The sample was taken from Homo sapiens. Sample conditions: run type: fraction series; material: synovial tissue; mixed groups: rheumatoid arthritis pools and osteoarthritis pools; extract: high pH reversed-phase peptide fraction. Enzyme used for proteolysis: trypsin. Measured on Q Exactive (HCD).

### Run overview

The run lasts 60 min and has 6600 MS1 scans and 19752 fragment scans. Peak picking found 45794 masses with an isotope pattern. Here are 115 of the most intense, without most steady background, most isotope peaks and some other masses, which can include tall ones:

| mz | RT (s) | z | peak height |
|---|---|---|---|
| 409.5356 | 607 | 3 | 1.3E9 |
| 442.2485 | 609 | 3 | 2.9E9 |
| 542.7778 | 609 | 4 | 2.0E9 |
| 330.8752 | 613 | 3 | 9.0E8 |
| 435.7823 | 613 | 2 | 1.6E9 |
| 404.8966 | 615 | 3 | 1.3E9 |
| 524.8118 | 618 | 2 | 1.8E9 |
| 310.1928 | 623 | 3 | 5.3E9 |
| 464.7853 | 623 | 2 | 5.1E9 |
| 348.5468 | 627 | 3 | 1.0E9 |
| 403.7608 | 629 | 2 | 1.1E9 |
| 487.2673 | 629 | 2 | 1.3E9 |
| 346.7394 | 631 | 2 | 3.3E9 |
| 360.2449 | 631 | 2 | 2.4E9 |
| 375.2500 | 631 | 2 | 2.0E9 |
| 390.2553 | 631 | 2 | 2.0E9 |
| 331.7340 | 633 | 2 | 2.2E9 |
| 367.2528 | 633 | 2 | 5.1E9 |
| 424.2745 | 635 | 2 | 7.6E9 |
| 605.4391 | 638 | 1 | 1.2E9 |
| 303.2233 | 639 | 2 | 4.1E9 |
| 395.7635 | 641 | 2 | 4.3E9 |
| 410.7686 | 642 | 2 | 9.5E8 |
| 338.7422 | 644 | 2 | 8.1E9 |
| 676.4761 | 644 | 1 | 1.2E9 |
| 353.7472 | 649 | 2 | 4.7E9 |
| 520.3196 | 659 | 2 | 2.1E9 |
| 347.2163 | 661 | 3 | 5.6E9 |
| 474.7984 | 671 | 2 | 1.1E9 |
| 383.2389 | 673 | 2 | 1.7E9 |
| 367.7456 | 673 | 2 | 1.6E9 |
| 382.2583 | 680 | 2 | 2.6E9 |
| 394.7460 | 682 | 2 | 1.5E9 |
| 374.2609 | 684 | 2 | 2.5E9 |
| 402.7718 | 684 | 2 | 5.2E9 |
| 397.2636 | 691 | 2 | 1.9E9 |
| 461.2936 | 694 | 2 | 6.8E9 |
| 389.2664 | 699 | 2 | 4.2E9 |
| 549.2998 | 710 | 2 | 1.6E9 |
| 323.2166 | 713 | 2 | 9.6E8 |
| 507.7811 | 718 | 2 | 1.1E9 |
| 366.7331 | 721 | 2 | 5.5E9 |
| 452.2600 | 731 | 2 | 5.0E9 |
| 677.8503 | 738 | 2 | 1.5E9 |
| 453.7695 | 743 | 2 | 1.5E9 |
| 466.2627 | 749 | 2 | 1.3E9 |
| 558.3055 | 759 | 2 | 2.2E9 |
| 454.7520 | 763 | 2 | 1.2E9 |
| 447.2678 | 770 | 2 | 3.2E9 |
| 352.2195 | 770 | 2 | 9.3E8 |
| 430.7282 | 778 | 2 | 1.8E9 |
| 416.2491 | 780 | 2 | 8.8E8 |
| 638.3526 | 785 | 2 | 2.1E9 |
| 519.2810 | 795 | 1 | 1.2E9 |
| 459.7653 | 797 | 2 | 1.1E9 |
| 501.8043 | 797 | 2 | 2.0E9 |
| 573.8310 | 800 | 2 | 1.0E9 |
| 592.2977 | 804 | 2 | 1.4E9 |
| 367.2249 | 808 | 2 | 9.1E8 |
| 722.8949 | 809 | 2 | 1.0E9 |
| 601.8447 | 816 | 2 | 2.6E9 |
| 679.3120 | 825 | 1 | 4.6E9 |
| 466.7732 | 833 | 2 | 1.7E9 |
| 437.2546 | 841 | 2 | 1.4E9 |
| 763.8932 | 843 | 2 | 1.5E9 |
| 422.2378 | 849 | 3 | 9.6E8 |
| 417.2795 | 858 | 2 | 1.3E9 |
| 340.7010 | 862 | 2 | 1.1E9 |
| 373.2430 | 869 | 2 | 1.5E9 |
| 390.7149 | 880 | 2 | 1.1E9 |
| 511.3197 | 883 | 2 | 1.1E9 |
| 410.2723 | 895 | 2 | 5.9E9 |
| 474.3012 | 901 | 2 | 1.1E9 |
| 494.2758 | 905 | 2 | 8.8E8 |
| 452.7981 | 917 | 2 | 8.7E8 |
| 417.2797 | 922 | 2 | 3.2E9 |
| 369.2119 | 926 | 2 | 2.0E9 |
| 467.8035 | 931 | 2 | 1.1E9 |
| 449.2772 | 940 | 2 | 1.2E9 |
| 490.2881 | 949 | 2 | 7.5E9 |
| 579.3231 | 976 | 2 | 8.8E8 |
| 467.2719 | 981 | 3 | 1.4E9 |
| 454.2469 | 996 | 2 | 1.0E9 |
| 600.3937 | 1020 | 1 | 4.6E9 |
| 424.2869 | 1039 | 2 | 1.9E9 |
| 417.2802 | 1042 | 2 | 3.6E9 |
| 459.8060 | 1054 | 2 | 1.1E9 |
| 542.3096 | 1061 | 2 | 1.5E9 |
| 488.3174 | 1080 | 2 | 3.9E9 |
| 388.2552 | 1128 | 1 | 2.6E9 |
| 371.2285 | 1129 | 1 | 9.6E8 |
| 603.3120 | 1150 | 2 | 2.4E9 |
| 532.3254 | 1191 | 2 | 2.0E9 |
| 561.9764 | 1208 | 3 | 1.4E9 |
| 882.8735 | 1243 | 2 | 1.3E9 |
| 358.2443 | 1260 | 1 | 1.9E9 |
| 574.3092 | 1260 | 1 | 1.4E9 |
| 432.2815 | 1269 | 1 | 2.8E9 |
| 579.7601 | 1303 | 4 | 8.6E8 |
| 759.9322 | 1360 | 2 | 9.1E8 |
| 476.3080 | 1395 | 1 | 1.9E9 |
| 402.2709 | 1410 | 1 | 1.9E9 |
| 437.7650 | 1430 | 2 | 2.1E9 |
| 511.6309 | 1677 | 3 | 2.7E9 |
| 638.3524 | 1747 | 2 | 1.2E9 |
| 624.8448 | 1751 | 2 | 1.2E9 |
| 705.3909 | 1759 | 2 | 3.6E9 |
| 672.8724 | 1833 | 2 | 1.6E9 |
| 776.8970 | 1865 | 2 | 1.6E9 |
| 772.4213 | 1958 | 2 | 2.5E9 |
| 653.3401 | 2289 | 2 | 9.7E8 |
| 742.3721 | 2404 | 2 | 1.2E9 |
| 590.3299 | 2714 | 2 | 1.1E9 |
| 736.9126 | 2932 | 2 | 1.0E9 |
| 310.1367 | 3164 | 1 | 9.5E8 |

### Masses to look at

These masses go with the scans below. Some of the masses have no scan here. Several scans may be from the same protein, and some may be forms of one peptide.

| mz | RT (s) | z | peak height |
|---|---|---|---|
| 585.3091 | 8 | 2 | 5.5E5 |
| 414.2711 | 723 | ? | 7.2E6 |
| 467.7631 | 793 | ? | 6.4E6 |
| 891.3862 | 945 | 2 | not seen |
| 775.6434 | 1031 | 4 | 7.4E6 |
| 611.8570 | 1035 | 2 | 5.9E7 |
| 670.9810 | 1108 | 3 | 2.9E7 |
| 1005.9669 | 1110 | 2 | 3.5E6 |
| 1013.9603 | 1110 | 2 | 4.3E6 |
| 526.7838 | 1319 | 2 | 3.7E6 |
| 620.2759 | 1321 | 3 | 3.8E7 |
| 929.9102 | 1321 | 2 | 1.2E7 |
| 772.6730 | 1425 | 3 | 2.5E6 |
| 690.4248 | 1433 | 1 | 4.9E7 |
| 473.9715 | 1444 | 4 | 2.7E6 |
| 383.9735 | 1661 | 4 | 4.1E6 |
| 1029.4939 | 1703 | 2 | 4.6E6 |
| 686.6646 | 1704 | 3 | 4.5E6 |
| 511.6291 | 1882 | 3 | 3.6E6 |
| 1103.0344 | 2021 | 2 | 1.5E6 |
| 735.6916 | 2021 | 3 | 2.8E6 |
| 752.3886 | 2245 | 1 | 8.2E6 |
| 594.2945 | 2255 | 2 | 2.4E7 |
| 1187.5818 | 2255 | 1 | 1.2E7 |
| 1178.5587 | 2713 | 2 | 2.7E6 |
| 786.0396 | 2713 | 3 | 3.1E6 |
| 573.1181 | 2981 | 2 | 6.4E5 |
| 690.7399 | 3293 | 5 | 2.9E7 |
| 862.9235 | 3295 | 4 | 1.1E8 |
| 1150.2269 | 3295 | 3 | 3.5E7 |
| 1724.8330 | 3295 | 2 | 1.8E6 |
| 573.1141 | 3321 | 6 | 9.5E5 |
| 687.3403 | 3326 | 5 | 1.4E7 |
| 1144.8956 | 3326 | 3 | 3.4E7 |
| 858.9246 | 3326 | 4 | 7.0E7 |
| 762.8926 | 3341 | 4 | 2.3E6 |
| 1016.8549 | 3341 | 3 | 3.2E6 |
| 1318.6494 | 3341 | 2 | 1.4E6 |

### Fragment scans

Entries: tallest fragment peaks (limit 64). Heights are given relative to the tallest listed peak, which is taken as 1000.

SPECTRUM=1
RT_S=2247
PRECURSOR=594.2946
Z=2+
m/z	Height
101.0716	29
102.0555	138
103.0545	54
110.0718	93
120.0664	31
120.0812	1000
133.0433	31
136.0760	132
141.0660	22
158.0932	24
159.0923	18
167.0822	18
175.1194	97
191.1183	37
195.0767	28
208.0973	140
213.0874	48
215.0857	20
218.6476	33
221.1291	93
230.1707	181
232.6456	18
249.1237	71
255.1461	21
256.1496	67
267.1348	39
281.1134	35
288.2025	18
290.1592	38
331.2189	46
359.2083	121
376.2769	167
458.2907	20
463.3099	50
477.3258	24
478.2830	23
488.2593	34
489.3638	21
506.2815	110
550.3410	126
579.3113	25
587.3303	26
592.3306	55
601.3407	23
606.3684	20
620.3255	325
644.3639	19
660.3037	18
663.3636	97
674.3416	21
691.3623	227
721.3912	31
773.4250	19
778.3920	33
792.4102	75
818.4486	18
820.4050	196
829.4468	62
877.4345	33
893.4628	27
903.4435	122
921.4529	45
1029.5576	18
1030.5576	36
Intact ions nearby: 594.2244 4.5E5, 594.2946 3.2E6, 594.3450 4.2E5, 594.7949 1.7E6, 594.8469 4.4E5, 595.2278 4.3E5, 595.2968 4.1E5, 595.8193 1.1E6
Sequence: [TMT6plex]-EFNAETFT
Conf.: 99%
Protein: Albumin (ALB, P02768)
Peak identities: y1-H2O (102.0555); y1 (120.0664); F immonium (120.0812); intact tag (230.1707); y2-H2O (249.1237); y2 (267.1348); a1 (331.2189); a2 (478.2830); b2 (506.2815); a3 (592.3306); b3 (620.3255); a4 (663.3636); b4-NH3 (674.3416); b4 (691.3623); a5 (792.4102); b5 (820.4050); a6 (893.4628); b6-H2O (903.4435); b6 (921.4529)

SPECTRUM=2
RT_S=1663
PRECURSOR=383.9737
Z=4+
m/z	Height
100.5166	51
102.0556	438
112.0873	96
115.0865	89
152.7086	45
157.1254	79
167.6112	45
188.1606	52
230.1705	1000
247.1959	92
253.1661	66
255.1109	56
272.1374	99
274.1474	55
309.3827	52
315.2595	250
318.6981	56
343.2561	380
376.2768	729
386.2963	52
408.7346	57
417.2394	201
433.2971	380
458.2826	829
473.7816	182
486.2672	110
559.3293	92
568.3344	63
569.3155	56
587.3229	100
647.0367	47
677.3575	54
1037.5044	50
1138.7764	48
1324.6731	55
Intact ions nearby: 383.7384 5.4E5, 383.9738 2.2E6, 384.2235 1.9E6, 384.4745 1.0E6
Sequence: [TMT6plex]-LDELRDEGK[TMT6plex]
Conf.: 99%
Protein: Albumin (ALB, P02768)
Peak identities: E immonium (102.0556); R-NH3 immonium (112.0873); intact tag (230.1705); int RD (272.1374); a1 (315.2595); b1 (343.2561); y1 (376.2768); y5(2+) (417.2394); y2 (433.2971); b2 (458.2826); y6(2+) (473.7816); b6(2+) (486.2672); a3 (559.3293); b3-H2O (569.3155); b3 (587.3229); y4 (677.3575)

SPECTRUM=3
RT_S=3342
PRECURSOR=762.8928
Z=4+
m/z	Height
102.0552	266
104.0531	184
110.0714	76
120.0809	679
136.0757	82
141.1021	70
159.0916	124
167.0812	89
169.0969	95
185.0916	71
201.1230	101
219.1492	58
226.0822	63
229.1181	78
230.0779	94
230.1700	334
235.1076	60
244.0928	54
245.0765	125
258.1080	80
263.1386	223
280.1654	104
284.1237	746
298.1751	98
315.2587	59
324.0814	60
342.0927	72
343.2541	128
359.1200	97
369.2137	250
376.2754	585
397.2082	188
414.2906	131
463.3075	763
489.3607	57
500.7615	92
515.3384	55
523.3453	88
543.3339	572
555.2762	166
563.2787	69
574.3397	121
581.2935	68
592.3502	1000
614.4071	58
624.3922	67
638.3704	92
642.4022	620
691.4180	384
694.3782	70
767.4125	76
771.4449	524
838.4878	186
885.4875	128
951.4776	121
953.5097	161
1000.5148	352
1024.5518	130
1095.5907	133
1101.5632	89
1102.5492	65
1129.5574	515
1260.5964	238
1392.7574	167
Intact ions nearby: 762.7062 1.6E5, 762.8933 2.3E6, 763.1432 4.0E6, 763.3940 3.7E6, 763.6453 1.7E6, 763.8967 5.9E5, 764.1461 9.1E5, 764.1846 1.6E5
Sequence: [TMT6plex]-IAEVENDEMPADLPSLAADFVESK[TMT6plex]
Conf.: 99%
Protein: Albumin (ALB, P02768)
Peak identities: E immonium (102.0552); M immonium (104.0531); F immonium (120.0809); int PA-CO (141.1021); int PS-H2O (167.0812); int PA (169.0969); int PS (185.0916); int SL (201.1230); int EN-H2O (226.0822); int EV (229.1181); int ND (230.0779); intact tag (230.1700); int EN (244.0928); int DE (245.0765); int AAD (258.1080); int LPS-H2O (280.1654); int PAD (284.1237); int LPS (298.1751); a1 (315.2587); b1 (343.2541); int END (359.1200); int PSLA (369.2137); y1 (376.2754); int PADL (397.2082); b2 (414.2906); y2 (463.3075); a3 (515.3384); b3 (543.3339); int PSLAAD (555.2762); y3-H2O (574.3397); int PADLPS (581.2935); y3 (592.3502); a4 (614.4071); b4-H2O (624.3922); b4 (642.4022); y4 (691.4180); b5 (771.4449); y5 (838.4878); b6 (885.4875); y6 (953.5097); b7 (1000.5148); y7 (1024.5518); y8 (1095.5907); a8 (1101.5632); b8 (1129.5574); b9 (1260.5964); y11 (1392.7574)

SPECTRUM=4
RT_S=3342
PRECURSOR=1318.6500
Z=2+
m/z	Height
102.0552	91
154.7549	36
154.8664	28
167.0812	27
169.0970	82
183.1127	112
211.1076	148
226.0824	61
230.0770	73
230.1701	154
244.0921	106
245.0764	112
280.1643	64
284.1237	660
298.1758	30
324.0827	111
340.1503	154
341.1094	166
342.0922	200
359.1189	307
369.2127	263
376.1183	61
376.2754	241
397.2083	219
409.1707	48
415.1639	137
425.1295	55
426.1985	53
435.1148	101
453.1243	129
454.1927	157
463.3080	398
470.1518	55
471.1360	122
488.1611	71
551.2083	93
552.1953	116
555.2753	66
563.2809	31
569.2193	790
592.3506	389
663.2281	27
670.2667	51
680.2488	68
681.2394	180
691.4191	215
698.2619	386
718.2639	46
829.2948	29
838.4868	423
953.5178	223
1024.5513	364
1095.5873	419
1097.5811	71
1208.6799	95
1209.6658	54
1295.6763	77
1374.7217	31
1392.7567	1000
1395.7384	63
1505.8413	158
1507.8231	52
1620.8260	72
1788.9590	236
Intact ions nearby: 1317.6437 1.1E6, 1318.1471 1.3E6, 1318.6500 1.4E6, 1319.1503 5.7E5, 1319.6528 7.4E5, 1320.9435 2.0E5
Compared with scan 3, this peptide measures about 412.26 Da lighter. Shared peaks include that scan's y2, y3, y4, y5, y6, y7, y8 and y11.
Sequence: [TMT6plex]-ENDEMPADLPSLAADFVESK[TMT6plex]
Conf.: 90%
Protein: Albumin (ALB, P02768)
Peak identities: E immonium (102.0552); intact tag (230.1701); int LPS-H2O (280.1643); int PAD (284.1237); int LPS (298.1758); int NDE-H2O (341.1094); int NDE (359.1189); int PSLA (369.2127); int DEM (376.1183); y1 (376.2754); int PADL (397.2083); int MPAD (415.1639); y2 (463.3080); int PSLAAD (555.2753); y3 (592.3506); y4 (691.4191); y5 (838.4868); y6 (953.5178); y7 (1024.5513); y8 (1095.5873); y9 (1208.6799); y11 (1392.7567); y12 (1505.8413); y15 (1788.9590)

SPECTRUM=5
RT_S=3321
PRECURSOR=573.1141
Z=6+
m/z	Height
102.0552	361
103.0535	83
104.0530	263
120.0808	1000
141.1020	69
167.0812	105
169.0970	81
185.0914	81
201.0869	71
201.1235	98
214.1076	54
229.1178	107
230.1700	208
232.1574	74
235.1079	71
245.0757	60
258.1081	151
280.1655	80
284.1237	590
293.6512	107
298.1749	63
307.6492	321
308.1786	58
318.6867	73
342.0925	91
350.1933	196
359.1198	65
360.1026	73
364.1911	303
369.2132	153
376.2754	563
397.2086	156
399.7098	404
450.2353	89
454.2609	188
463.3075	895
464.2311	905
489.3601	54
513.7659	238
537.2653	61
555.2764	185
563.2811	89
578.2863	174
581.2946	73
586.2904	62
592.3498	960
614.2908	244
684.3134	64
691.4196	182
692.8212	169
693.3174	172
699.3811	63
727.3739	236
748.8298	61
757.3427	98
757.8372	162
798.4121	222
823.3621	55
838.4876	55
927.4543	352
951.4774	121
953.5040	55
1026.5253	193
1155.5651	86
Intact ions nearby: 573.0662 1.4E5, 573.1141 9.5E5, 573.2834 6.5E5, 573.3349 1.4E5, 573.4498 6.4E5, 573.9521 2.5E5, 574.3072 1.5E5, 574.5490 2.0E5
Compared with scan 3, the neutral mass is about 385.10 Da heavier. Shared peaks include scan 3's y1, y2, y3, y4 and y5.
Sequence: [TMT6plex]-SHC[Carbamidomethyl]IAEVEN[Deamidated]DEMPADLPSLAADFVESK[TMT6plex]
Conf.: 65%
Alternative assignments: [TMT6plex]-SHC[Carbamidomethyl]IAEVENDEMPADLPSLAADFVESK[TMT6plex] selected as M+1, 10%; other, 25%
The extra dalton could be deamidation or an isotope peak.
Protein: Albumin (ALB, P02768), if the peptide is right
Peak identities (best match): E immonium (102.0552); M immonium (104.0530); F immonium (120.0808); int PA-CO (141.1020); int PS-H2O (167.0812); int PA (169.0970); int PS (185.0914); int AE (201.0869); int SL (201.1235); int EV (229.1178); intact tag (230.1700); y2(2+) (232.1574); int EN[Deamidated] (245.0757); int AAD (258.1081); int LPS-H2O (280.1655); int PAD (284.1237); int LPS (298.1749); b3(2+) (307.6492); int EN[Deamidated]D-H2O (342.0925); int EN[Deamidated]D (360.1026); b4(2+) (364.1911); int PSLA (369.2132); y1 (376.2754); int PADL (397.2086); b5(2+) (399.7098); b2 (454.2609); y2 (463.3075); b6(2+) (464.2311); b7(2+) (513.7659); int PSLAAD (555.2764); b8(2+) (578.2863); int PADLPS (581.2946); a3 (586.2904); y3 (592.3498); b3 (614.2908); b10-H2O(2+) (684.3134); y4 (691.4196); b10(2+) (693.3174); a4 (699.3811); b4 (727.3739); b11-H2O(2+) (748.8298); b11(2+) (757.8372); b5 (798.4121); b12(2+) (823.3621); y5 (838.4876); b6 (927.4543); b7 (1026.5253); b8 (1155.5651)

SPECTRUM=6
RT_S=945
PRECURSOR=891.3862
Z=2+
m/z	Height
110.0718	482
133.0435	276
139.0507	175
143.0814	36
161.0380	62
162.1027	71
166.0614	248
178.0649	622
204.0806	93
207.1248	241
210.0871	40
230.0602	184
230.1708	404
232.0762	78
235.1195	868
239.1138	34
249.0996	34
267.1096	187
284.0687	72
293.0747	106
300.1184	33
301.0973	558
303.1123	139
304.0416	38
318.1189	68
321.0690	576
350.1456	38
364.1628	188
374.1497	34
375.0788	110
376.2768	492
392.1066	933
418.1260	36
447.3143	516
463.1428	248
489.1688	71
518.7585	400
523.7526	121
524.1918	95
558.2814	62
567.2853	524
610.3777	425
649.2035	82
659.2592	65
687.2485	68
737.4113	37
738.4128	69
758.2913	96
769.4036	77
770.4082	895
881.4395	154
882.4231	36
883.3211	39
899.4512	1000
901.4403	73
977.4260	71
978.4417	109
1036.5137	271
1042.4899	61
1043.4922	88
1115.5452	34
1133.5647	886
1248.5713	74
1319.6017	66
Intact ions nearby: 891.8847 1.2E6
Sequence: C[Carbamidomethyl]C[Carbamidomethyl]AAADPHEC[Carbamidomethyl]YAK[TMT6plex]
Conf.: 99%
Protein: Albumin (ALB, P02768)
Peak identities: H immonium (110.0718); a1 (133.0435); int AA (143.0814); int C[Carbamidomethyl]A-CO (204.0806); int PH-CO (207.1248); intact tag (230.1708); int C[Carbamidomethyl]A (232.0762); int PH (235.1195); int HE-CO (239.1138); int HE-H2O (249.0996); int HE (267.1096); a2 (293.0747); int C[Carbamidomethyl]AA (303.1123); b2 (321.0690); int DPH (350.1456); int PHE (364.1628); int C[Carbamidomethyl]AAA (374.1497); y1 (376.2768); b3 (392.1066); y2 (447.3143); b4 (463.1428); y6(2+) (518.7585); int PHEC[Carbamidomethyl] (524.1918); y7-H2O(2+) (558.2814); y7(2+) (567.2853); y3 (610.3777); b6 (649.2035); int PHEC[Carbamidomethyl]YA (758.2913); y4 (770.4082); y5-H2O (881.4395); y5-NH3 (882.4231); b8 (883.3211); y5 (899.4512); y6 (1036.5137); y7-H2O (1115.5452); y7 (1133.5647)

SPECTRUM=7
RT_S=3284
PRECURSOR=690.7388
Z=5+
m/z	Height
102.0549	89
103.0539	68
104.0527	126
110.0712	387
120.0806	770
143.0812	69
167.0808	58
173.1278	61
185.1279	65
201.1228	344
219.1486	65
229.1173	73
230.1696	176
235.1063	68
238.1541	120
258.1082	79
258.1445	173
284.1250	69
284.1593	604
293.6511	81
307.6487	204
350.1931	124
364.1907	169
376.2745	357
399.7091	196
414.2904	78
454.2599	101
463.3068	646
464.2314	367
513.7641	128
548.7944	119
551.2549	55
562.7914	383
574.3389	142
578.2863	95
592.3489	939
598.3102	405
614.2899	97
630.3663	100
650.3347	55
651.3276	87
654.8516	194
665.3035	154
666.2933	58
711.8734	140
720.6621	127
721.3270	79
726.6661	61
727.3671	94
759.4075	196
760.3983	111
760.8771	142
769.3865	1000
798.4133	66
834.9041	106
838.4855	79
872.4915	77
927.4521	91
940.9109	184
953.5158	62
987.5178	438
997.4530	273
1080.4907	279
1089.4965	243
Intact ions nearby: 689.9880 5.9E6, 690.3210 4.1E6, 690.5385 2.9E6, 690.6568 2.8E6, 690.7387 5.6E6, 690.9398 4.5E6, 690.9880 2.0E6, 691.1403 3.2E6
Sequence: [TMT6plex]-SHC[Carbamidomethyl]IAEVENDEM[Oxidation]PADLPSLAADFVESK[TMT6plex] selected as M+1
Conf.: 50%
Alternative assignments: [TMT6plex]-SHC[Carbamidomethyl]IAEVEN[Deamidated]DEM[Oxidation]PADLPSLAADFVESK[TMT6plex], 20%; [TMT6plex]-SHC[Carbamidomethyl]IAEVEN[Deamidated]DEMPADLP[Oxidation]SLAADFVESK[TMT6plex], 5%; [TMT6plex]-SHC[Carbamidomethyl]IAEVEN[Deamidated]DEMP[Oxidation]ADLPSLAADFVESK[TMT6plex], 5%; other, 20%
Protein: Albumin (ALB, P02768)
Peak identities (best match): E immonium (102.0549); M immonium (104.0527); H immonium (110.0712); F immonium (120.0806); int AA (143.0812); int SL-CO (173.1278); int IA (185.1279); int SL (201.1228); int EV (229.1173); intact tag (230.1696); int AAD (258.1082); int PAD (284.1250); b3(2+) (307.6487); b4(2+) (364.1907); y1 (376.2745); b5(2+) (399.7091); b2 (454.2599); y2 (463.3068); b6(2+) (464.2314); b7(2+) (513.7641); y3-H2O (574.3389); b8(2+) (578.2863); y3 (592.3489); b3 (614.2899); b4 (727.3671); b5 (798.4133); y5 (838.4855); b6 (927.4521); y6 (953.5158)

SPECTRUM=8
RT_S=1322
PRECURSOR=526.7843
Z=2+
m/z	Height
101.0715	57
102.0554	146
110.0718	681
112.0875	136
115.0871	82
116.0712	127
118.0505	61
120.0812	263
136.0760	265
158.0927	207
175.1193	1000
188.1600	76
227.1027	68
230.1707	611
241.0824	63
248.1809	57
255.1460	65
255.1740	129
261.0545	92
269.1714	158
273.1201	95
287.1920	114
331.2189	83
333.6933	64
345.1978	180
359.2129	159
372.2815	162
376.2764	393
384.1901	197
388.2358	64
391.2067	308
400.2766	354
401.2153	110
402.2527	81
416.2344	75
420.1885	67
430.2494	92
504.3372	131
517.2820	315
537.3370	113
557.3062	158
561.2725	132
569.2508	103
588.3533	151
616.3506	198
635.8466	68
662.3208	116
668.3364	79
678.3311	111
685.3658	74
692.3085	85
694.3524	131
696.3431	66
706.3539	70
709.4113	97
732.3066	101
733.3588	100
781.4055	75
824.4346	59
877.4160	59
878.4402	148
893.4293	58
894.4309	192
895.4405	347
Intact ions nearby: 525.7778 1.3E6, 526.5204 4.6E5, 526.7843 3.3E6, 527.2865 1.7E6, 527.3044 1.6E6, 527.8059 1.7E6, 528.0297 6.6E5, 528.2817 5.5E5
Sequence: [TMT6plex]-EASVFDR
Conf.: 95%
Protein: Matrix-remodeling-associated protein 5 (MXRA5, Q9NR99)
Peak identities: E immonium (102.0554); R-NH3 immonium (112.0875); F immonium (120.0812); y1-NH3 (158.0927); y1 (175.1193); intact tag (230.1707); y2-NH3 (273.1201); a1 (331.2189); b1 (359.2129); a2 (402.2527); y3-NH3 (420.1885); b2 (430.2494); b3 (517.2820); a4 (588.3533); b4 (616.3506); y6 (694.3524); b6 (878.4402)

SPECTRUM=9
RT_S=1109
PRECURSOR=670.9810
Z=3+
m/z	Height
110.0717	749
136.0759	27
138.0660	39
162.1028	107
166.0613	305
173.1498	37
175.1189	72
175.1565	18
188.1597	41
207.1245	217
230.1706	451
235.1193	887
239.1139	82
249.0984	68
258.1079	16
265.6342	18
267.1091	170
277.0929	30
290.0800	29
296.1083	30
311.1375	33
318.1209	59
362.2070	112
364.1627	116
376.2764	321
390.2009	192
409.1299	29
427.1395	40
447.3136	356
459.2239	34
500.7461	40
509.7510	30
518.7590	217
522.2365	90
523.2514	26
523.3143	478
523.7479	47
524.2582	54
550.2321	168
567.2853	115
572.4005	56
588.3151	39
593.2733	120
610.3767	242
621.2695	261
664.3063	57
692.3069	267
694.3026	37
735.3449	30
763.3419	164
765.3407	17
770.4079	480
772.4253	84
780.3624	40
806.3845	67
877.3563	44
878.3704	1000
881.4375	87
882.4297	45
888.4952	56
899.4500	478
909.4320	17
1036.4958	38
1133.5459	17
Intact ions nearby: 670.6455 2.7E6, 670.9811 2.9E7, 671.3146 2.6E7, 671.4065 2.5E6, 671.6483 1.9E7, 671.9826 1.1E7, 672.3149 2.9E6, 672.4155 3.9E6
Relative to scan 6, the neutral mass is about 229.16 Da heavier. Shared peaks include that scan's y1, y2, y3, y4, y5, y6(2+) and y7(2+). Moved by the same mass: that scan's b2 to 550.2321, b3 to 621.2695, b4 to 692.3069, b6 to 878.3704.
Sequence: [TMT6plex]-C[Carbamidomethyl]C[Carbamidomethyl]AAADPHEC[Carbamidomethyl]YAK[TMT6plex]
Conf.: 99%
Protein: Albumin (ALB, P02768)
Peak identities: H immonium (110.0717); Y immonium (136.0759); int PH-CO (207.1245); intact tag (230.1706); int PH (235.1193); int HE-CO (239.1139); int HE-H2O (249.0984); int AAD (258.1079); int HE (267.1091); int EC[Carbamidomethyl] (290.0800); a1 (362.2070); int PHE (364.1627); y1 (376.2764); b1 (390.2009); int HEC[Carbamidomethyl]-H2O (409.1299); int HEC[Carbamidomethyl] (427.1395); y2 (447.3136); y6-H2O(2+) (509.7510); y6(2+) (518.7590); a2 (522.2365); b2 (550.2321); y7(2+) (567.2853); a3 (593.2733); y3 (610.3767); b3 (621.2695); b4 (692.3069); a5 (735.3449); b5 (763.3419); y4 (770.4079); b6 (878.3704); y5-H2O (881.4375); y5-NH3 (882.4297); y5 (899.4500)

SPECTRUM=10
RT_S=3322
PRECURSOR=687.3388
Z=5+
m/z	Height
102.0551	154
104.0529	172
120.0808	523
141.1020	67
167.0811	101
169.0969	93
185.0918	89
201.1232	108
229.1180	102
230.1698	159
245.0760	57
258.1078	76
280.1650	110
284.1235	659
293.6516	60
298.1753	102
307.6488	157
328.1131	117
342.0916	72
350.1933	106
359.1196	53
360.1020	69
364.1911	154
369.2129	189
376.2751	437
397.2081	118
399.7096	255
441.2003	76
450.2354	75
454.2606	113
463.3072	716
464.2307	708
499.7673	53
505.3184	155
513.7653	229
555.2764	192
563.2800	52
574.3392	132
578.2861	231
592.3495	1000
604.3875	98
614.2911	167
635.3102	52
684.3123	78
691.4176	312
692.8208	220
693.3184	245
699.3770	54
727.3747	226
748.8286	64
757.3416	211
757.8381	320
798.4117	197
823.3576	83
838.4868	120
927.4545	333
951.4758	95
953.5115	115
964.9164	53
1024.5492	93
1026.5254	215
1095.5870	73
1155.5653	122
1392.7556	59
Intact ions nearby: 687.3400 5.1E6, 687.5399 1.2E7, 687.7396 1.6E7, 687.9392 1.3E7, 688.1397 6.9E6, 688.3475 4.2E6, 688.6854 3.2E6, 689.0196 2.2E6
Compared with scan 3, the neutral mass is about 384.12 Da heavier. The peaks in common include scan 3's y2, y3, y4, y5, y6, y7, y8 and y11. Moved by the same mass: scan 3's b1 to 727.3747 (b4 here), b2 to 798.4117 (b5 here), b3 to 927.4545 (b6 here), b4 to 1026.5254 (b7 here), b5 to 1155.5653 (b8 here).
Sequence: [TMT6plex]-SHC[Carbamidomethyl]IAEVENDEMPADLPSLAADFVESK[TMT6plex]
Conf.: 99%
Protein: Albumin (ALB, P02768)
Peak identities: E immonium (102.0551); M immonium (104.0529); F immonium (120.0808); int PA-CO (141.1020); int PS-H2O (167.0811); int PA (169.0969); int PS (185.0918); int SL (201.1232); int EV (229.1180); intact tag (230.1698); int DE (245.0760); int AAD (258.1078); int LPS-H2O (280.1650); int PAD (284.1235); int LPS (298.1753); b3(2+) (307.6488); int END (359.1196); b4(2+) (364.1911); int PSLA (369.2129); y1 (376.2751); int PADL (397.2081); b5(2+) (399.7096); b2 (454.2606); y2 (463.3072); b6(2+) (464.2307); b7(2+) (513.7653); int PSLAAD (555.2764); y3-H2O (574.3392); b8(2+) (578.2861); y3 (592.3495); b3 (614.2911); b9(2+) (635.3102); b10-NH3(2+) (684.3123); y4 (691.4176); b10(2+) (692.8208); b10(2+) isotope (693.3184); a4 (699.3770); b4 (727.3747); b11-NH3(2+) (748.8286); b11(2+) (757.3416); b11(2+) isotope (757.8381); b5 (798.4117); y5 (838.4868); b6 (927.4545); y6 (953.5115); y7 (1024.5492); b7 (1026.5254); y8 (1095.5870); b8 (1155.5653); y11 (1392.7556)

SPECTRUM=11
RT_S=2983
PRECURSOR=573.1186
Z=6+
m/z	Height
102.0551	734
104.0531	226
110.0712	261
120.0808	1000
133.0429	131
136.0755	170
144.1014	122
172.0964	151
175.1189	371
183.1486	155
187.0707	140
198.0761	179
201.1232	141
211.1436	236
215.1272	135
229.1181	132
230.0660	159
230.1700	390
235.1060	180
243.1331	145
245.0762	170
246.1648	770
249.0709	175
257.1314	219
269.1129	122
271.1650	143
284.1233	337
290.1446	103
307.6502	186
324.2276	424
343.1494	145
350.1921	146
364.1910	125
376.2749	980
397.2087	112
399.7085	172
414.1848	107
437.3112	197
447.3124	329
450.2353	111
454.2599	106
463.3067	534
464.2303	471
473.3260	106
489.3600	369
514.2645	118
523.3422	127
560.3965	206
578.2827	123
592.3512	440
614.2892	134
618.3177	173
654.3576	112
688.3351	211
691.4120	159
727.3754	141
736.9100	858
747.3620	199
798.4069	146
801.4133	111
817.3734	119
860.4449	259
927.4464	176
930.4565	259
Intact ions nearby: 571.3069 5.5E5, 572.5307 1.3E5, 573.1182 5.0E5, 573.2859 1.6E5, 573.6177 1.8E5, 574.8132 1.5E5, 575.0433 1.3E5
Sequence: [TMT6plex]-SHC[Carbamidomethyl]IAEVENDEMPADLPSLAADFVESK[TMT6plex] selected as M+1
Conf.: 80%
Alternative assignments: [TMT6plex]-SHC[Carbamidomethyl]IAEVEN[Deamidated]DEMPADLPSLAADFVESK[TMT6plex], 10%
The extra dalton could be deamidation or an isotope peak.
Protein: Albumin (ALB, P02768)
Peak identities (best match): E immonium (102.0551); M immonium (104.0531); H immonium (110.0712); F immonium (120.0808); C(cam) immonium (133.0429); intact tag (230.1700); int PAD (284.1233); b3(2+) (307.6502); b4(2+) (364.1910); y1 (376.2749); int PADL (397.2087); b5(2+) (399.7085); b2 (454.2599); y2 (463.3067); b6(2+) (464.2303); b8(2+) (578.2827); y3 (592.3512); b3 (614.2892); y4 (691.4120); b4 (727.3754); b5 (798.4069); b6 (927.4464)

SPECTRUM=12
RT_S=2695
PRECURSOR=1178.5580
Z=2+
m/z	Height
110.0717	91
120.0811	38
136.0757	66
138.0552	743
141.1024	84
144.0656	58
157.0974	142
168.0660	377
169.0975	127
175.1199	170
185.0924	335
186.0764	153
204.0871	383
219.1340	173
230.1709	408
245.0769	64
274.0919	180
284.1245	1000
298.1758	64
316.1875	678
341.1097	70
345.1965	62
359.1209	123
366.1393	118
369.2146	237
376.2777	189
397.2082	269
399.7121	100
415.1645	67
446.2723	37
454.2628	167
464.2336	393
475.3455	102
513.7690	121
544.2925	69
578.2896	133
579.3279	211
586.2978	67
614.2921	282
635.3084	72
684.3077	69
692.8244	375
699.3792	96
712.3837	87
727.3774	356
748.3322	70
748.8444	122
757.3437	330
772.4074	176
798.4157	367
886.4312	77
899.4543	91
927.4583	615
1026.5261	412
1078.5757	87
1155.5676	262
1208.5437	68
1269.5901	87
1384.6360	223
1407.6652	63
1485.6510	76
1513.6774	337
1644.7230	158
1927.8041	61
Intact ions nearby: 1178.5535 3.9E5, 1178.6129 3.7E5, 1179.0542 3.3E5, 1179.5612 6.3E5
Relative to scan 10, this peptide measures about 1076.56 Da lighter. Shared peaks include scan 10's b4, b5, b6, b7, b8, b9(2+), b10(2+) and b11(2+).
Sequence: [TMT6plex]-SHC[Carbamidomethyl]IAEVENDEMPADLPSL
Conf.: 99%
Protein: Albumin (ALB, P02768)
Peak identities: H immonium (110.0717); int PA-CO (141.1024); int PS-CO (157.0974); int PA (169.0975); int PS (185.0924); y2 (219.1340); intact tag (230.1709); int DE (245.0769); int PAD (284.1245); y3-H2O (298.1758); y3 (316.1875); int END-H2O (341.1097); int END (359.1209); int PADL (397.2082); int MPAD (415.1645); b2 (454.2628); y5 (544.2925); a3 (586.2978); b3 (614.2921); b9(2+) (635.3084); b10-NH3(2+) (684.3077); b10(2+) (692.8244); a4 (699.3792); y7 (712.3837); b4 (727.3774); b11-H2O(2+) (748.3322); b11(2+) (757.3437); b5 (798.4157); b6 (927.4583); b7 (1026.5261); b8 (1155.5676); b10 (1384.6360); b11 (1513.6774); b12 (1644.7230)

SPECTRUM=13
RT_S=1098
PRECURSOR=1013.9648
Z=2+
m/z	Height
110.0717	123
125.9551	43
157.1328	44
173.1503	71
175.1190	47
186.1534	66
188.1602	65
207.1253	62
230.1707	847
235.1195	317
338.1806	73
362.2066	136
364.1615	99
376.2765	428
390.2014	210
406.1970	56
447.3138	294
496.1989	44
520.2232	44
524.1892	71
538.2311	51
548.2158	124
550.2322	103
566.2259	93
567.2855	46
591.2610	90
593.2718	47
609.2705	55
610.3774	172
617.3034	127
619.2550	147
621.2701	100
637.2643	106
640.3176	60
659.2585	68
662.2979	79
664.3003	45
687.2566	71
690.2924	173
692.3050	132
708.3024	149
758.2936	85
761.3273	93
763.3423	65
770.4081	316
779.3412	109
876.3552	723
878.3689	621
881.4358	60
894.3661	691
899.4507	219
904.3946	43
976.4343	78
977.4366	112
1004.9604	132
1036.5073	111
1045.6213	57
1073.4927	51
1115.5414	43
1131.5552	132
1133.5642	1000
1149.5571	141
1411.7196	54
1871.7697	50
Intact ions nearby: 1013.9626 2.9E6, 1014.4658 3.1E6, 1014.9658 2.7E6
Sequence: none found

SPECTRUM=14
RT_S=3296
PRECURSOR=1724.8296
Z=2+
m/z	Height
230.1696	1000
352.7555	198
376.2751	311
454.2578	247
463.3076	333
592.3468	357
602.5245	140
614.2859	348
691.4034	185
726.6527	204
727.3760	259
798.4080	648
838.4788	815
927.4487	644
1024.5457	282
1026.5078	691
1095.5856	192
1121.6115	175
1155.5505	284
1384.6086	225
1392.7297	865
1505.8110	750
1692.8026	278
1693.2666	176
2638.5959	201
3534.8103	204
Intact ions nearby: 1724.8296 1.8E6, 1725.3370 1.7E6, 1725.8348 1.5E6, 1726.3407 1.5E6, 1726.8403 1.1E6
Relative to scan 10, the neutral mass is about 15.99 Da heavier. Shared peaks include scan 10's y1, y2, y3, y4, y5, y7, y8 and y11.
Sequence: [TMT6plex]-SHC[Carbamidomethyl]IAEVENDEM[Oxidation]PADLPSLAADFVESK[TMT6plex]
Conf.: 90%
Protein: Albumin (ALB, P02768)
Peak identities: intact tag (230.1696); y1 (376.2751); b2 (454.2578); y2 (463.3076); y3 (592.3468); b3 (614.2859); y4 (691.4034); b4 (727.3760); b5 (798.4080); y5 (838.4788); b6 (927.4487); y7 (1024.5457); b7 (1026.5078); y8 (1095.5856); b8 (1155.5505); b10 (1384.6086); y11 (1392.7297); y12 (1505.8110)

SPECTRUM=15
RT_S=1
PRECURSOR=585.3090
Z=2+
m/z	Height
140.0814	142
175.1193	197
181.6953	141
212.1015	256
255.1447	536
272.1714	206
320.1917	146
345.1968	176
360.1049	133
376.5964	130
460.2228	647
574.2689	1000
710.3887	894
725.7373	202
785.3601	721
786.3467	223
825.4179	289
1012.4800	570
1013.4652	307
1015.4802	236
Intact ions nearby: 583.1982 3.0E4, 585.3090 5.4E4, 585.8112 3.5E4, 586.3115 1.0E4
Sequence: [TMT6plex]-DDNPNLPR
Conf.: 99%
Protein: Albumin (ALB, P02768)
Peak identities: y1 (175.1193); int NP (212.1015); y2-NH3 (255.1447); y2 (272.1714); b1 (345.1968); b2 (460.2228); b3 (574.2689); y6 (710.3887); b5 (785.3601); y7 (825.4179)

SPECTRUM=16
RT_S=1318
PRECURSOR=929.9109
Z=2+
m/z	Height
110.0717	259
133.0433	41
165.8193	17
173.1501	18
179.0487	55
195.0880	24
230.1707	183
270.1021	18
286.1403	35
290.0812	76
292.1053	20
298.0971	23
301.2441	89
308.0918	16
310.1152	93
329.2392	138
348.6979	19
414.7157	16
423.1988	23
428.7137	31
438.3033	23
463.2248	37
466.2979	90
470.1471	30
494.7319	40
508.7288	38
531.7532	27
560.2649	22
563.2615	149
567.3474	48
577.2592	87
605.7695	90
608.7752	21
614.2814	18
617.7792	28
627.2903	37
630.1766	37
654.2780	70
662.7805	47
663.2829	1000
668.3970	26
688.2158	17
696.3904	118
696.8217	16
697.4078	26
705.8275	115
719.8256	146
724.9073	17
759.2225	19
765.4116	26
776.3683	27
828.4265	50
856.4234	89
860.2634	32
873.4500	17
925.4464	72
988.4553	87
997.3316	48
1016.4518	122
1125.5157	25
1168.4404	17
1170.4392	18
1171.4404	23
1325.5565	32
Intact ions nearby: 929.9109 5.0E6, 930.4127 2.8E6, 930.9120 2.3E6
Sequence: [TMT6plex]-VHTEC[Carbamidomethyl]C[Carbamidomethyl]HGDLLEC[Carbamidomethyl]
Conf.: 99%
Protein: Albumin (ALB, P02768)
Peak identities: H immonium (110.0717); C(cam) immonium (133.0433); y1 (179.0487); int HG (195.0880); intact tag (230.1707); int C[Carbamidomethyl]H-CO (270.1021); int GDL (286.1403); y2-H2O (290.0812); int C[Carbamidomethyl]H (298.0971); a1 (301.2441); y2 (308.0918); int HGD (310.1152); b1 (329.2392); int HGDL (423.1988); a2 (438.3033); b2 (466.2979); int C[Carbamidomethyl]HGD (470.1471); b6(2+) (508.7288); b3 (567.3474); b7(2+) (577.2592); b8(2+) (605.7695); b9-H2O(2+) (654.2780); b9(2+) (663.2829); a4 (668.3970); b4 (696.3904); b10(2+) (719.8256); b11(2+) (776.3683); a5 (828.4265); b5 (856.4234); a6 (988.4553); b6 (1016.4518); b9 (1325.5565)

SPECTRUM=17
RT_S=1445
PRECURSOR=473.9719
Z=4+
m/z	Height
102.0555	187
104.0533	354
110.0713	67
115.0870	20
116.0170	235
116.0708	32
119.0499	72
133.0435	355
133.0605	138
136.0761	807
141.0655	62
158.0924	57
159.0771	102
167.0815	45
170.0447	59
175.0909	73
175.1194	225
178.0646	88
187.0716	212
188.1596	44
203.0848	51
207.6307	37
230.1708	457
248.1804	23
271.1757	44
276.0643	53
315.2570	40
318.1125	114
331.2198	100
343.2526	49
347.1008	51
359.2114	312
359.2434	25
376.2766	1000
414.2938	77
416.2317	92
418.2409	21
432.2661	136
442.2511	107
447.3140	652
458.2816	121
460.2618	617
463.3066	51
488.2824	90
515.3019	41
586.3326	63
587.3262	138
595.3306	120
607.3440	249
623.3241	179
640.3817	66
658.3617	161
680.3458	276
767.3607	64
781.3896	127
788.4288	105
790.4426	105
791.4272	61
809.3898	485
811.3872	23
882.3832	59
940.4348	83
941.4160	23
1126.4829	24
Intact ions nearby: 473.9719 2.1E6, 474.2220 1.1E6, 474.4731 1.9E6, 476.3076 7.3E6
Sequence: [TMT6plex]-ETYGEMADC[Carbamidomethyl]C[Carbamidomethyl]AK[TMT6plex]
Conf.: 99%
Protein: Albumin (ALB, P02768)
Peak identities: E immonium (102.0555); M immonium (104.0533); C(cam) immonium (133.0435); Y immonium (136.0761); int GE-CO (159.0771); int MA-CO (175.0909); int GE (187.0716); int MA (203.0848); intact tag (230.1708); int DC[Carbamidomethyl] (276.0643); int GEM (318.1125); a1 (331.2198); int ADC[Carbamidomethyl] (347.1008); b1 (359.2114); y1 (376.2766); a2 (432.2661); b2-H2O (442.2511); y2 (447.3140); b2 (460.2618); a3 (595.3306); y3 (607.3440); b3 (623.3241); b4 (680.3458); a5 (781.3896); b5 (809.3898); b6 (940.4348); b8 (1126.4829)

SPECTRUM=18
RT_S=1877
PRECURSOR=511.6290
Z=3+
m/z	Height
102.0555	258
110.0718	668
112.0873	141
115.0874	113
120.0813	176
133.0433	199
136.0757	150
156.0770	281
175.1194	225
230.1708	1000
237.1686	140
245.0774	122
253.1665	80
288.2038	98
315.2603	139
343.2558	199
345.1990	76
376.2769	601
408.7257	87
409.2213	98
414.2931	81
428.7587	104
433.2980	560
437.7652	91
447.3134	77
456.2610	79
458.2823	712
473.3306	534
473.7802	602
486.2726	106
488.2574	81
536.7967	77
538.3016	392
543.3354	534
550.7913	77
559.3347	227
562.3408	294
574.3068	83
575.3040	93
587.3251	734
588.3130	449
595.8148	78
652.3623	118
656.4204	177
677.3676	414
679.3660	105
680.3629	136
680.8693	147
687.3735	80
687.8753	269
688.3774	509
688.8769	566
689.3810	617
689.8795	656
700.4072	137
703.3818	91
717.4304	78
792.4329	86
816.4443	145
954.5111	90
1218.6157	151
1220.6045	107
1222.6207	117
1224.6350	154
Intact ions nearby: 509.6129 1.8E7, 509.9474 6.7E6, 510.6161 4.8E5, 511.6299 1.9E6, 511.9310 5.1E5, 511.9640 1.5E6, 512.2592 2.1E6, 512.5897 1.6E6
The same neutral mass as scan 2, at another charge, but 4 min later. Shared peaks include that scan's b1, b2, b3, b6(2+), y1, y2, y4 and y6(2+).
Sequence: [TMT6plex]-LDELRDEGK[TMT6plex]
Conf.: 99%
Protein: Albumin (ALB, P02768)
Peak identities: E immonium (102.0555); R-NH3 immonium (112.0873); intact tag (230.1708); a1 (315.2603); b1 (343.2558); y1 (376.2769); y5-NH3(2+) (408.7257); b5(2+) (428.7587); y2 (433.2980); b2 (458.2823); y6(2+) (473.7802); b6(2+) (486.2726); y7(2+) (538.3016); b7(2+) (550.7913); a3 (559.3347); y3 (562.3408); b3 (587.3251); y8(2+) (595.8148); y4 (677.3676); b4 (700.4072); y5-NH3 (816.4443); b6-NH3 (954.5111)

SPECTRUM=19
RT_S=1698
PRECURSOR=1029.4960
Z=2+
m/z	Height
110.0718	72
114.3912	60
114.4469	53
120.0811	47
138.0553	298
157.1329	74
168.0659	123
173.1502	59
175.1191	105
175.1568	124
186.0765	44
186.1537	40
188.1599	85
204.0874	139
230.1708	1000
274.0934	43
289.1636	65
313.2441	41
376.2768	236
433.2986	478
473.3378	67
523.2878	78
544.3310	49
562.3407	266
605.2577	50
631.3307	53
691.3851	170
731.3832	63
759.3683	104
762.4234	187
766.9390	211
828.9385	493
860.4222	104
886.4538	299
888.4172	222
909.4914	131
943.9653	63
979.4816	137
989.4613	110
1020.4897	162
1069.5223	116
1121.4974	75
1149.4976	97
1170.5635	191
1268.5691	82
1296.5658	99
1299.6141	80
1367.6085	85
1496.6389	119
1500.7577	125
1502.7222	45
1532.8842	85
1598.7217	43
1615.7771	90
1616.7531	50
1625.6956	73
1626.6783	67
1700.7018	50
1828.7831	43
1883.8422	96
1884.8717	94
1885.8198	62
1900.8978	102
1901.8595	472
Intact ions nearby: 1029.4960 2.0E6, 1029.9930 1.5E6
Sequence: [TMT6plex]-ADDK[Succinyl]ETC[Carbamidomethyl]FAEEGK[TMT6plex]
Conf.: 90%
Protein: Albumin (ALB, P02768)
Peak identities: F immonium (120.0811); intact tag (230.1708); y1 (376.2768); y2 (433.2986); y3-H2O (544.3310); y3 (562.3407); y4 (691.3851); a4 (731.3832); b4 (759.3683); y5 (762.4234); a5 (860.4222); b5 (888.4172); y6 (909.4914); b6 (989.4613); precursor-H2O(2+) (1020.4897); y7 (1069.5223); a7 (1121.4974); b7 (1149.4976); y8 (1170.5635); a8 (1268.5691); b8 (1296.5658); y9 (1299.6141); b9 (1367.6085); b10 (1496.6389); b11 (1625.6956)

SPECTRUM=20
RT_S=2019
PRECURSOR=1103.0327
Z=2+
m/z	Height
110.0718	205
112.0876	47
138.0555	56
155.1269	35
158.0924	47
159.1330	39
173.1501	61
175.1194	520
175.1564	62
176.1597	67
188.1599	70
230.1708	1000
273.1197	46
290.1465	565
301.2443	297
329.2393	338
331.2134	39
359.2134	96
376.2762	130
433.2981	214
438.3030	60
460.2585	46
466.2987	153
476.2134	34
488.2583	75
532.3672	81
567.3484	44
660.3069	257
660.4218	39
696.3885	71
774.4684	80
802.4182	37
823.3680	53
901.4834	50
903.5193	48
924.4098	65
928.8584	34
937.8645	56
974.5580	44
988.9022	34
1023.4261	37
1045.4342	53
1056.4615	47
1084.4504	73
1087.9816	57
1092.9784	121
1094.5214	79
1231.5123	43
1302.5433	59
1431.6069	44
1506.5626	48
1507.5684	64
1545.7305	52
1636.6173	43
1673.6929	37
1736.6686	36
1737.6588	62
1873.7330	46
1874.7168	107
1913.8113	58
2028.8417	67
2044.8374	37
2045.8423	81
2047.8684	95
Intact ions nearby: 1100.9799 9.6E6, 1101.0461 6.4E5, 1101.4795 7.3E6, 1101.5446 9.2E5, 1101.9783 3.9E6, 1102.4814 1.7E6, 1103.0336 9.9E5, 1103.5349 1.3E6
Sequence: [TMT6plex]-EEGDYTC[Carbamidomethyl]FAENQVGK[TMT6plex]
Conf.: 99%
Protein: Matrix-remodeling-associated protein 5 (MXRA5, Q9NR99)
Peak identities: intact tag (230.1708); a1 (331.2134); b1 (359.2134); y1 (376.2762); y2 (433.2981); a2 (460.2585); b2 (488.2583); y3 (532.3672); b4 (660.3069); y4 (660.4218); y5 (774.4684); b5 (823.3680); y6 (903.5193); b6 (924.4098); y7 (974.5580); b7 (1084.4504); precursor-NH3(2+) (1094.5214); b8 (1231.5123); b9 (1302.5433); b10 (1431.6069); y11 (1545.7305); b12 (1673.6929)

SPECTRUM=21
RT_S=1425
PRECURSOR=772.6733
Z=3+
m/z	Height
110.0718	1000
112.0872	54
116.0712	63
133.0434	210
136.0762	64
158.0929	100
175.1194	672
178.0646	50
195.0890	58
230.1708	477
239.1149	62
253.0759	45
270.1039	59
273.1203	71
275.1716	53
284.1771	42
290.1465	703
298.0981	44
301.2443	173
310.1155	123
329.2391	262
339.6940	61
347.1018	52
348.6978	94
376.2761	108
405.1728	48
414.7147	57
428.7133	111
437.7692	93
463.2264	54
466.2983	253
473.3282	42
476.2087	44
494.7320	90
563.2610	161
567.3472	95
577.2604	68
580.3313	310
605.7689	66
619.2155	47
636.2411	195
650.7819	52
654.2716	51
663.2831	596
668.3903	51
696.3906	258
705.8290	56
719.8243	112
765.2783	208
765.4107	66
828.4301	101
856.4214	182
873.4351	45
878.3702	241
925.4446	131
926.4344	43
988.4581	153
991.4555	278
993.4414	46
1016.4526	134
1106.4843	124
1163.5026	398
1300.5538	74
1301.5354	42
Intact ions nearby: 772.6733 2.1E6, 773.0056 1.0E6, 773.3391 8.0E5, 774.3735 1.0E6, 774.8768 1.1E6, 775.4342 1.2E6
Against scan 16, the neutral mass is about 457.19 Da heavier. Recurring here: scan 16's b3, b4, b5, b6, b7(2+), b8(2+), b9(2+) and b10(2+). Shifted by that mass: that scan's y1 to 636.2411 (y5 here), y2 to 765.2783 (y6 here).
Sequence: [TMT6plex]-VHTEC[Carbamidomethyl]C[Carbamidomethyl]HGDLLEC[Carbamidomethyl]ADDR
Conf.: 99%
Protein: Albumin (ALB, P02768)
Peak identities: H immonium (110.0718); R-NH3 immonium (112.0872); C(cam) immonium (133.0434); y1-NH3 (158.0929); y1 (175.1194); int HG (195.0890); intact tag (230.1708); int HT (239.1149); int C[Carbamidomethyl]H-CO (270.1039); y2-NH3 (273.1203); b3-H2O(2+) (275.1716); b3(2+) (284.1771); y2 (290.1465); int C[Carbamidomethyl]H (298.0981); a1 (301.2443); int HGD (310.1155); b1 (329.2391); b4-H2O(2+) (339.6940); int C[Carbamidomethyl]AD (347.1018); b4(2+) (348.6978); y3 (405.1728); b5(2+) (428.7133); b2 (466.2983); y4 (476.2087); b3 (567.3472); b7(2+) (577.2604); b8(2+) (605.7689); y5-NH3 (619.2155); y5 (636.2411); y11(2+) (650.7819); b9-H2O(2+) (654.2716); b9(2+) (663.2831); a4 (668.3903); b4 (696.3906); b10(2+) (719.8243); y6 (765.2783); a5 (828.4301); b5 (856.4214); y7 (878.3702); a6 (988.4581); y8 (991.4555); b6 (1016.4526); y9 (1106.4843); y10 (1163.5026); y11 (1300.5538)

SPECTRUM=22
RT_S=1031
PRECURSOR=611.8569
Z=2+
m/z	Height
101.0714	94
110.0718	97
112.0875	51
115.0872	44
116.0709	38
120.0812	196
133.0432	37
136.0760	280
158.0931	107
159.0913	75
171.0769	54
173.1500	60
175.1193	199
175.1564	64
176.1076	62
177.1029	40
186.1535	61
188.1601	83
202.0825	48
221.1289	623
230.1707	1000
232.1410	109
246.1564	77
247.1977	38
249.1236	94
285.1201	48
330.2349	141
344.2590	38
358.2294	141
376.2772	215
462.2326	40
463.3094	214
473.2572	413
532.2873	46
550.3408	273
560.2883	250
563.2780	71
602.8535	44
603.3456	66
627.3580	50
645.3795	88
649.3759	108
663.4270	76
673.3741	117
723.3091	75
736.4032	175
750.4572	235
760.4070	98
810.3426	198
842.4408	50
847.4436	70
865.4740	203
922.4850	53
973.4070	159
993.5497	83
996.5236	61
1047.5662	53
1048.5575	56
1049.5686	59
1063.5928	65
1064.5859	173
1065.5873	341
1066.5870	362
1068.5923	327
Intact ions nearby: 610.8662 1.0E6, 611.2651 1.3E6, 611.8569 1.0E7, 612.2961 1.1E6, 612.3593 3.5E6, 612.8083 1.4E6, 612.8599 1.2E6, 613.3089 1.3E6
Sequence: [TMT6plex]-QDSISSK[TMT6plex]
Conf.: 99%
Protein: Albumin (ALB, P02768) (or a close relative)
Peak identities: Q immonium (101.0714); intact tag (230.1707); a1 (330.2349); b1 (358.2294); y1 (376.2772); y2 (463.3094); b2 (473.2572); y3 (550.3408); b3 (560.2883); precursor-H2O(2+) (602.8535); precursor-NH3(2+) (603.3456); a4 (645.3795); y4 (663.4270); b4 (673.3741); y5 (750.4572); b5 (760.4070); b6 (847.4436)

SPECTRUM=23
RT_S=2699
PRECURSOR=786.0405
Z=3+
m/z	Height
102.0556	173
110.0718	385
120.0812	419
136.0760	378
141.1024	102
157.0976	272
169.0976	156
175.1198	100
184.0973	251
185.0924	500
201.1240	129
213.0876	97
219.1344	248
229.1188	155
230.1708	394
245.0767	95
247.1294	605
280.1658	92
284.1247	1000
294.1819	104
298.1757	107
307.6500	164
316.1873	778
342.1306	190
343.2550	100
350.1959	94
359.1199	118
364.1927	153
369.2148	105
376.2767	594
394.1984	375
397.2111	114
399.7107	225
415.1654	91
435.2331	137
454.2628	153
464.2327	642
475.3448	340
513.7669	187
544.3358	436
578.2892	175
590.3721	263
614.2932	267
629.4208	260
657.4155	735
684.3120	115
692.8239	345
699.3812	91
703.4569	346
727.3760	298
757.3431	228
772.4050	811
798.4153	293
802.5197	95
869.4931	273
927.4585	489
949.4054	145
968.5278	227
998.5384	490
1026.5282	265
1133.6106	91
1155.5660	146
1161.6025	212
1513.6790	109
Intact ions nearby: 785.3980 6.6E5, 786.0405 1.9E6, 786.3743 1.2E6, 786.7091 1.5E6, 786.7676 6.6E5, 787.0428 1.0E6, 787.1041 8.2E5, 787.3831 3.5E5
The same neutral mass as scan 12, in a different charge state and at about the same time. Shared peaks include that scan's b6, b7, b8, b10(2+), b11, b11(2+), y2 and y3.
Sequence: [TMT6plex]-SHC[Carbamidomethyl]IAEVENDEMPADLPSL
Conf.: 99%
Protein: Albumin (ALB, P02768)
Peak identities: E immonium (102.0556); H immonium (110.0718); y2-H2O (201.1240); y2 (219.1344); intact tag (230.1708); int PAD (284.1247); y3-H2O (298.1757); b3(2+) (307.6500); y3 (316.1873); int END (359.1199); b4(2+) (364.1927); int PADL (397.2111); b5(2+) (399.7107); int MPAD (415.1654); b2 (454.2628); b6(2+) (464.2327); b7(2+) (513.7669); b8(2+) (578.2892); b3 (614.2932); b10-NH3(2+) (684.3120); b10(2+) (692.8239); a4 (699.3812); b4 (727.3760); b11(2+) (757.3431); b5 (798.4153); b6 (927.4585); a7 (998.5384); b7 (1026.5282); b8 (1155.5660); b11 (1513.6790)

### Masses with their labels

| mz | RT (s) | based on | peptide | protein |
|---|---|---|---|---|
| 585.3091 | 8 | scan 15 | [TMT6plex]-DDNPNLPR | ALB |
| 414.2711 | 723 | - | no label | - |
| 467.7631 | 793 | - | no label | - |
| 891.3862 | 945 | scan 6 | C[Carbamidomethyl]C[Carbamidomethyl]AAADPHEC[Carbamidomethyl]YAK[TMT6plex] | ALB |
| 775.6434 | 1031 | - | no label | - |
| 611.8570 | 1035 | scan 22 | [TMT6plex]-QDSISSK[TMT6plex] | ALB (or a close relative) |
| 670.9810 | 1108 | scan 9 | [TMT6plex]-C[Carbamidomethyl]C[Carbamidomethyl]AAADPHEC[Carbamidomethyl]YAK[TMT6plex] | ALB |
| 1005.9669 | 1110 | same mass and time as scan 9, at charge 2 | [TMT6plex]-C[Carbamidomethyl]C[Carbamidomethyl]AAADPHEC[Carbamidomethyl]YAK[TMT6plex] | ALB |
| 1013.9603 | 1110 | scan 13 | no label | - |
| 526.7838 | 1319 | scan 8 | [TMT6plex]-EASVFDR | MXRA5 |
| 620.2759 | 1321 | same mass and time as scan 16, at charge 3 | [TMT6plex]-VHTEC[Carbamidomethyl]C[Carbamidomethyl]HGDLLEC[Carbamidomethyl] | ALB |
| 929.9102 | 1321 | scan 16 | [TMT6plex]-VHTEC[Carbamidomethyl]C[Carbamidomethyl]HGDLLEC[Carbamidomethyl] | ALB |
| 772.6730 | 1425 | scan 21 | [TMT6plex]-VHTEC[Carbamidomethyl]C[Carbamidomethyl]HGDLLEC[Carbamidomethyl]ADDR | ALB |
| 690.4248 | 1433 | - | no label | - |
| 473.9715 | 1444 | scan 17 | [TMT6plex]-ETYGEMADC[Carbamidomethyl]C[Carbamidomethyl]AK[TMT6plex] | ALB |
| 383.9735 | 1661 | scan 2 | [TMT6plex]-LDELRDEGK[TMT6plex] | ALB |
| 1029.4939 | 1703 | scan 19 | [TMT6plex]-ADDK[Succinyl]ETC[Carbamidomethyl]FAEEGK[TMT6plex] | ALB |
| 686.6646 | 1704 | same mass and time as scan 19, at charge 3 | [TMT6plex]-ADDK[Succinyl]ETC[Carbamidomethyl]FAEEGK[TMT6plex] | ALB |
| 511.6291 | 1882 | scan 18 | [TMT6plex]-LDELRDEGK[TMT6plex] | ALB |
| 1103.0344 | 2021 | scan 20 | [TMT6plex]-EEGDYTC[Carbamidomethyl]FAENQVGK[TMT6plex] | MXRA5 |
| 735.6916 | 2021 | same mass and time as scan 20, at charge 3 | [TMT6plex]-EEGDYTC[Carbamidomethyl]FAENQVGK[TMT6plex] | MXRA5 |
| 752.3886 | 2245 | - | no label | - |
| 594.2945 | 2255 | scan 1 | [TMT6plex]-EFNAETFT | ALB |
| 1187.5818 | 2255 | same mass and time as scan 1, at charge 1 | [TMT6plex]-EFNAETFT | ALB |
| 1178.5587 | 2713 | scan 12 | [TMT6plex]-SHC[Carbamidomethyl]IAEVENDEMPADLPSL | ALB |
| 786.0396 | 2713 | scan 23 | [TMT6plex]-SHC[Carbamidomethyl]IAEVENDEMPADLPSL | ALB |
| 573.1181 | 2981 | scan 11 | [TMT6plex]-SHC[Carbamidomethyl]IAEVENDEMPADLPSLAADFVESK[TMT6plex] selected as M+1 (uncertain) | ALB |
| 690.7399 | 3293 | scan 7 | [TMT6plex]-SHC[Carbamidomethyl]IAEVENDEM[Oxidation]PADLPSLAADFVESK[TMT6plex] selected as M+1 (modification uncertain) | ALB |
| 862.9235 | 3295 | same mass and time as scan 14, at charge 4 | [TMT6plex]-SHC[Carbamidomethyl]IAEVENDEM[Oxidation]PADLPSLAADFVESK[TMT6plex] | ALB |
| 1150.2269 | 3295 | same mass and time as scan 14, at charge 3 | [TMT6plex]-SHC[Carbamidomethyl]IAEVENDEM[Oxidation]PADLPSLAADFVESK[TMT6plex] | ALB |
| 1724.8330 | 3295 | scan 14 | [TMT6plex]-SHC[Carbamidomethyl]IAEVENDEM[Oxidation]PADLPSLAADFVESK[TMT6plex] | ALB |
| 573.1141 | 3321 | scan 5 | [TMT6plex]-SHC[Carbamidomethyl]IAEVEN[Deamidated]DEMPADLPSLAADFVESK[TMT6plex] (uncertain) | ALB, if the peptide is right |
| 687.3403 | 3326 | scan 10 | [TMT6plex]-SHC[Carbamidomethyl]IAEVENDEMPADLPSLAADFVESK[TMT6plex] | ALB |
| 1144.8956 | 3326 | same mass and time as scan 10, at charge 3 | [TMT6plex]-SHC[Carbamidomethyl]IAEVENDEMPADLPSLAADFVESK[TMT6plex] | ALB |
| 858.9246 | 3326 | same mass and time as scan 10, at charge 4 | [TMT6plex]-SHC[Carbamidomethyl]IAEVENDEMPADLPSLAADFVESK[TMT6plex] | ALB |
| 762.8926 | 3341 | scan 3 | [TMT6plex]-IAEVENDEMPADLPSLAADFVESK[TMT6plex] | ALB |
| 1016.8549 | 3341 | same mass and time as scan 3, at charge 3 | [TMT6plex]-IAEVENDEMPADLPSLAADFVESK[TMT6plex] | ALB |
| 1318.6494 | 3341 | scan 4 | [TMT6plex]-ENDEMPADLPSLAADFVESK[TMT6plex] | ALB |

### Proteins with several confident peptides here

- Scans 1, 2, 3, 4, 6, 7, 9, 10, 11, 12, 14, 15, 16, 17, 18, 19, 21, 22 and 23: 13 peptides of Albumin (ALB, P02768). These scans cover residues 106-117, 131-138, 206-214, 265-281, 292-298, 311-337, 384-396, 525-532 and 585-597 of its 609 residues. 1 of the peptides could also come from a close relative. Scan 5 may belong here too.
- Scans 8 and 20: 2 peptides of Matrix-remodeling-associated protein 5 (MXRA5, Q9NR99). These scans cover residues 2318-2332 and 2700-2706 of its 2828 residues.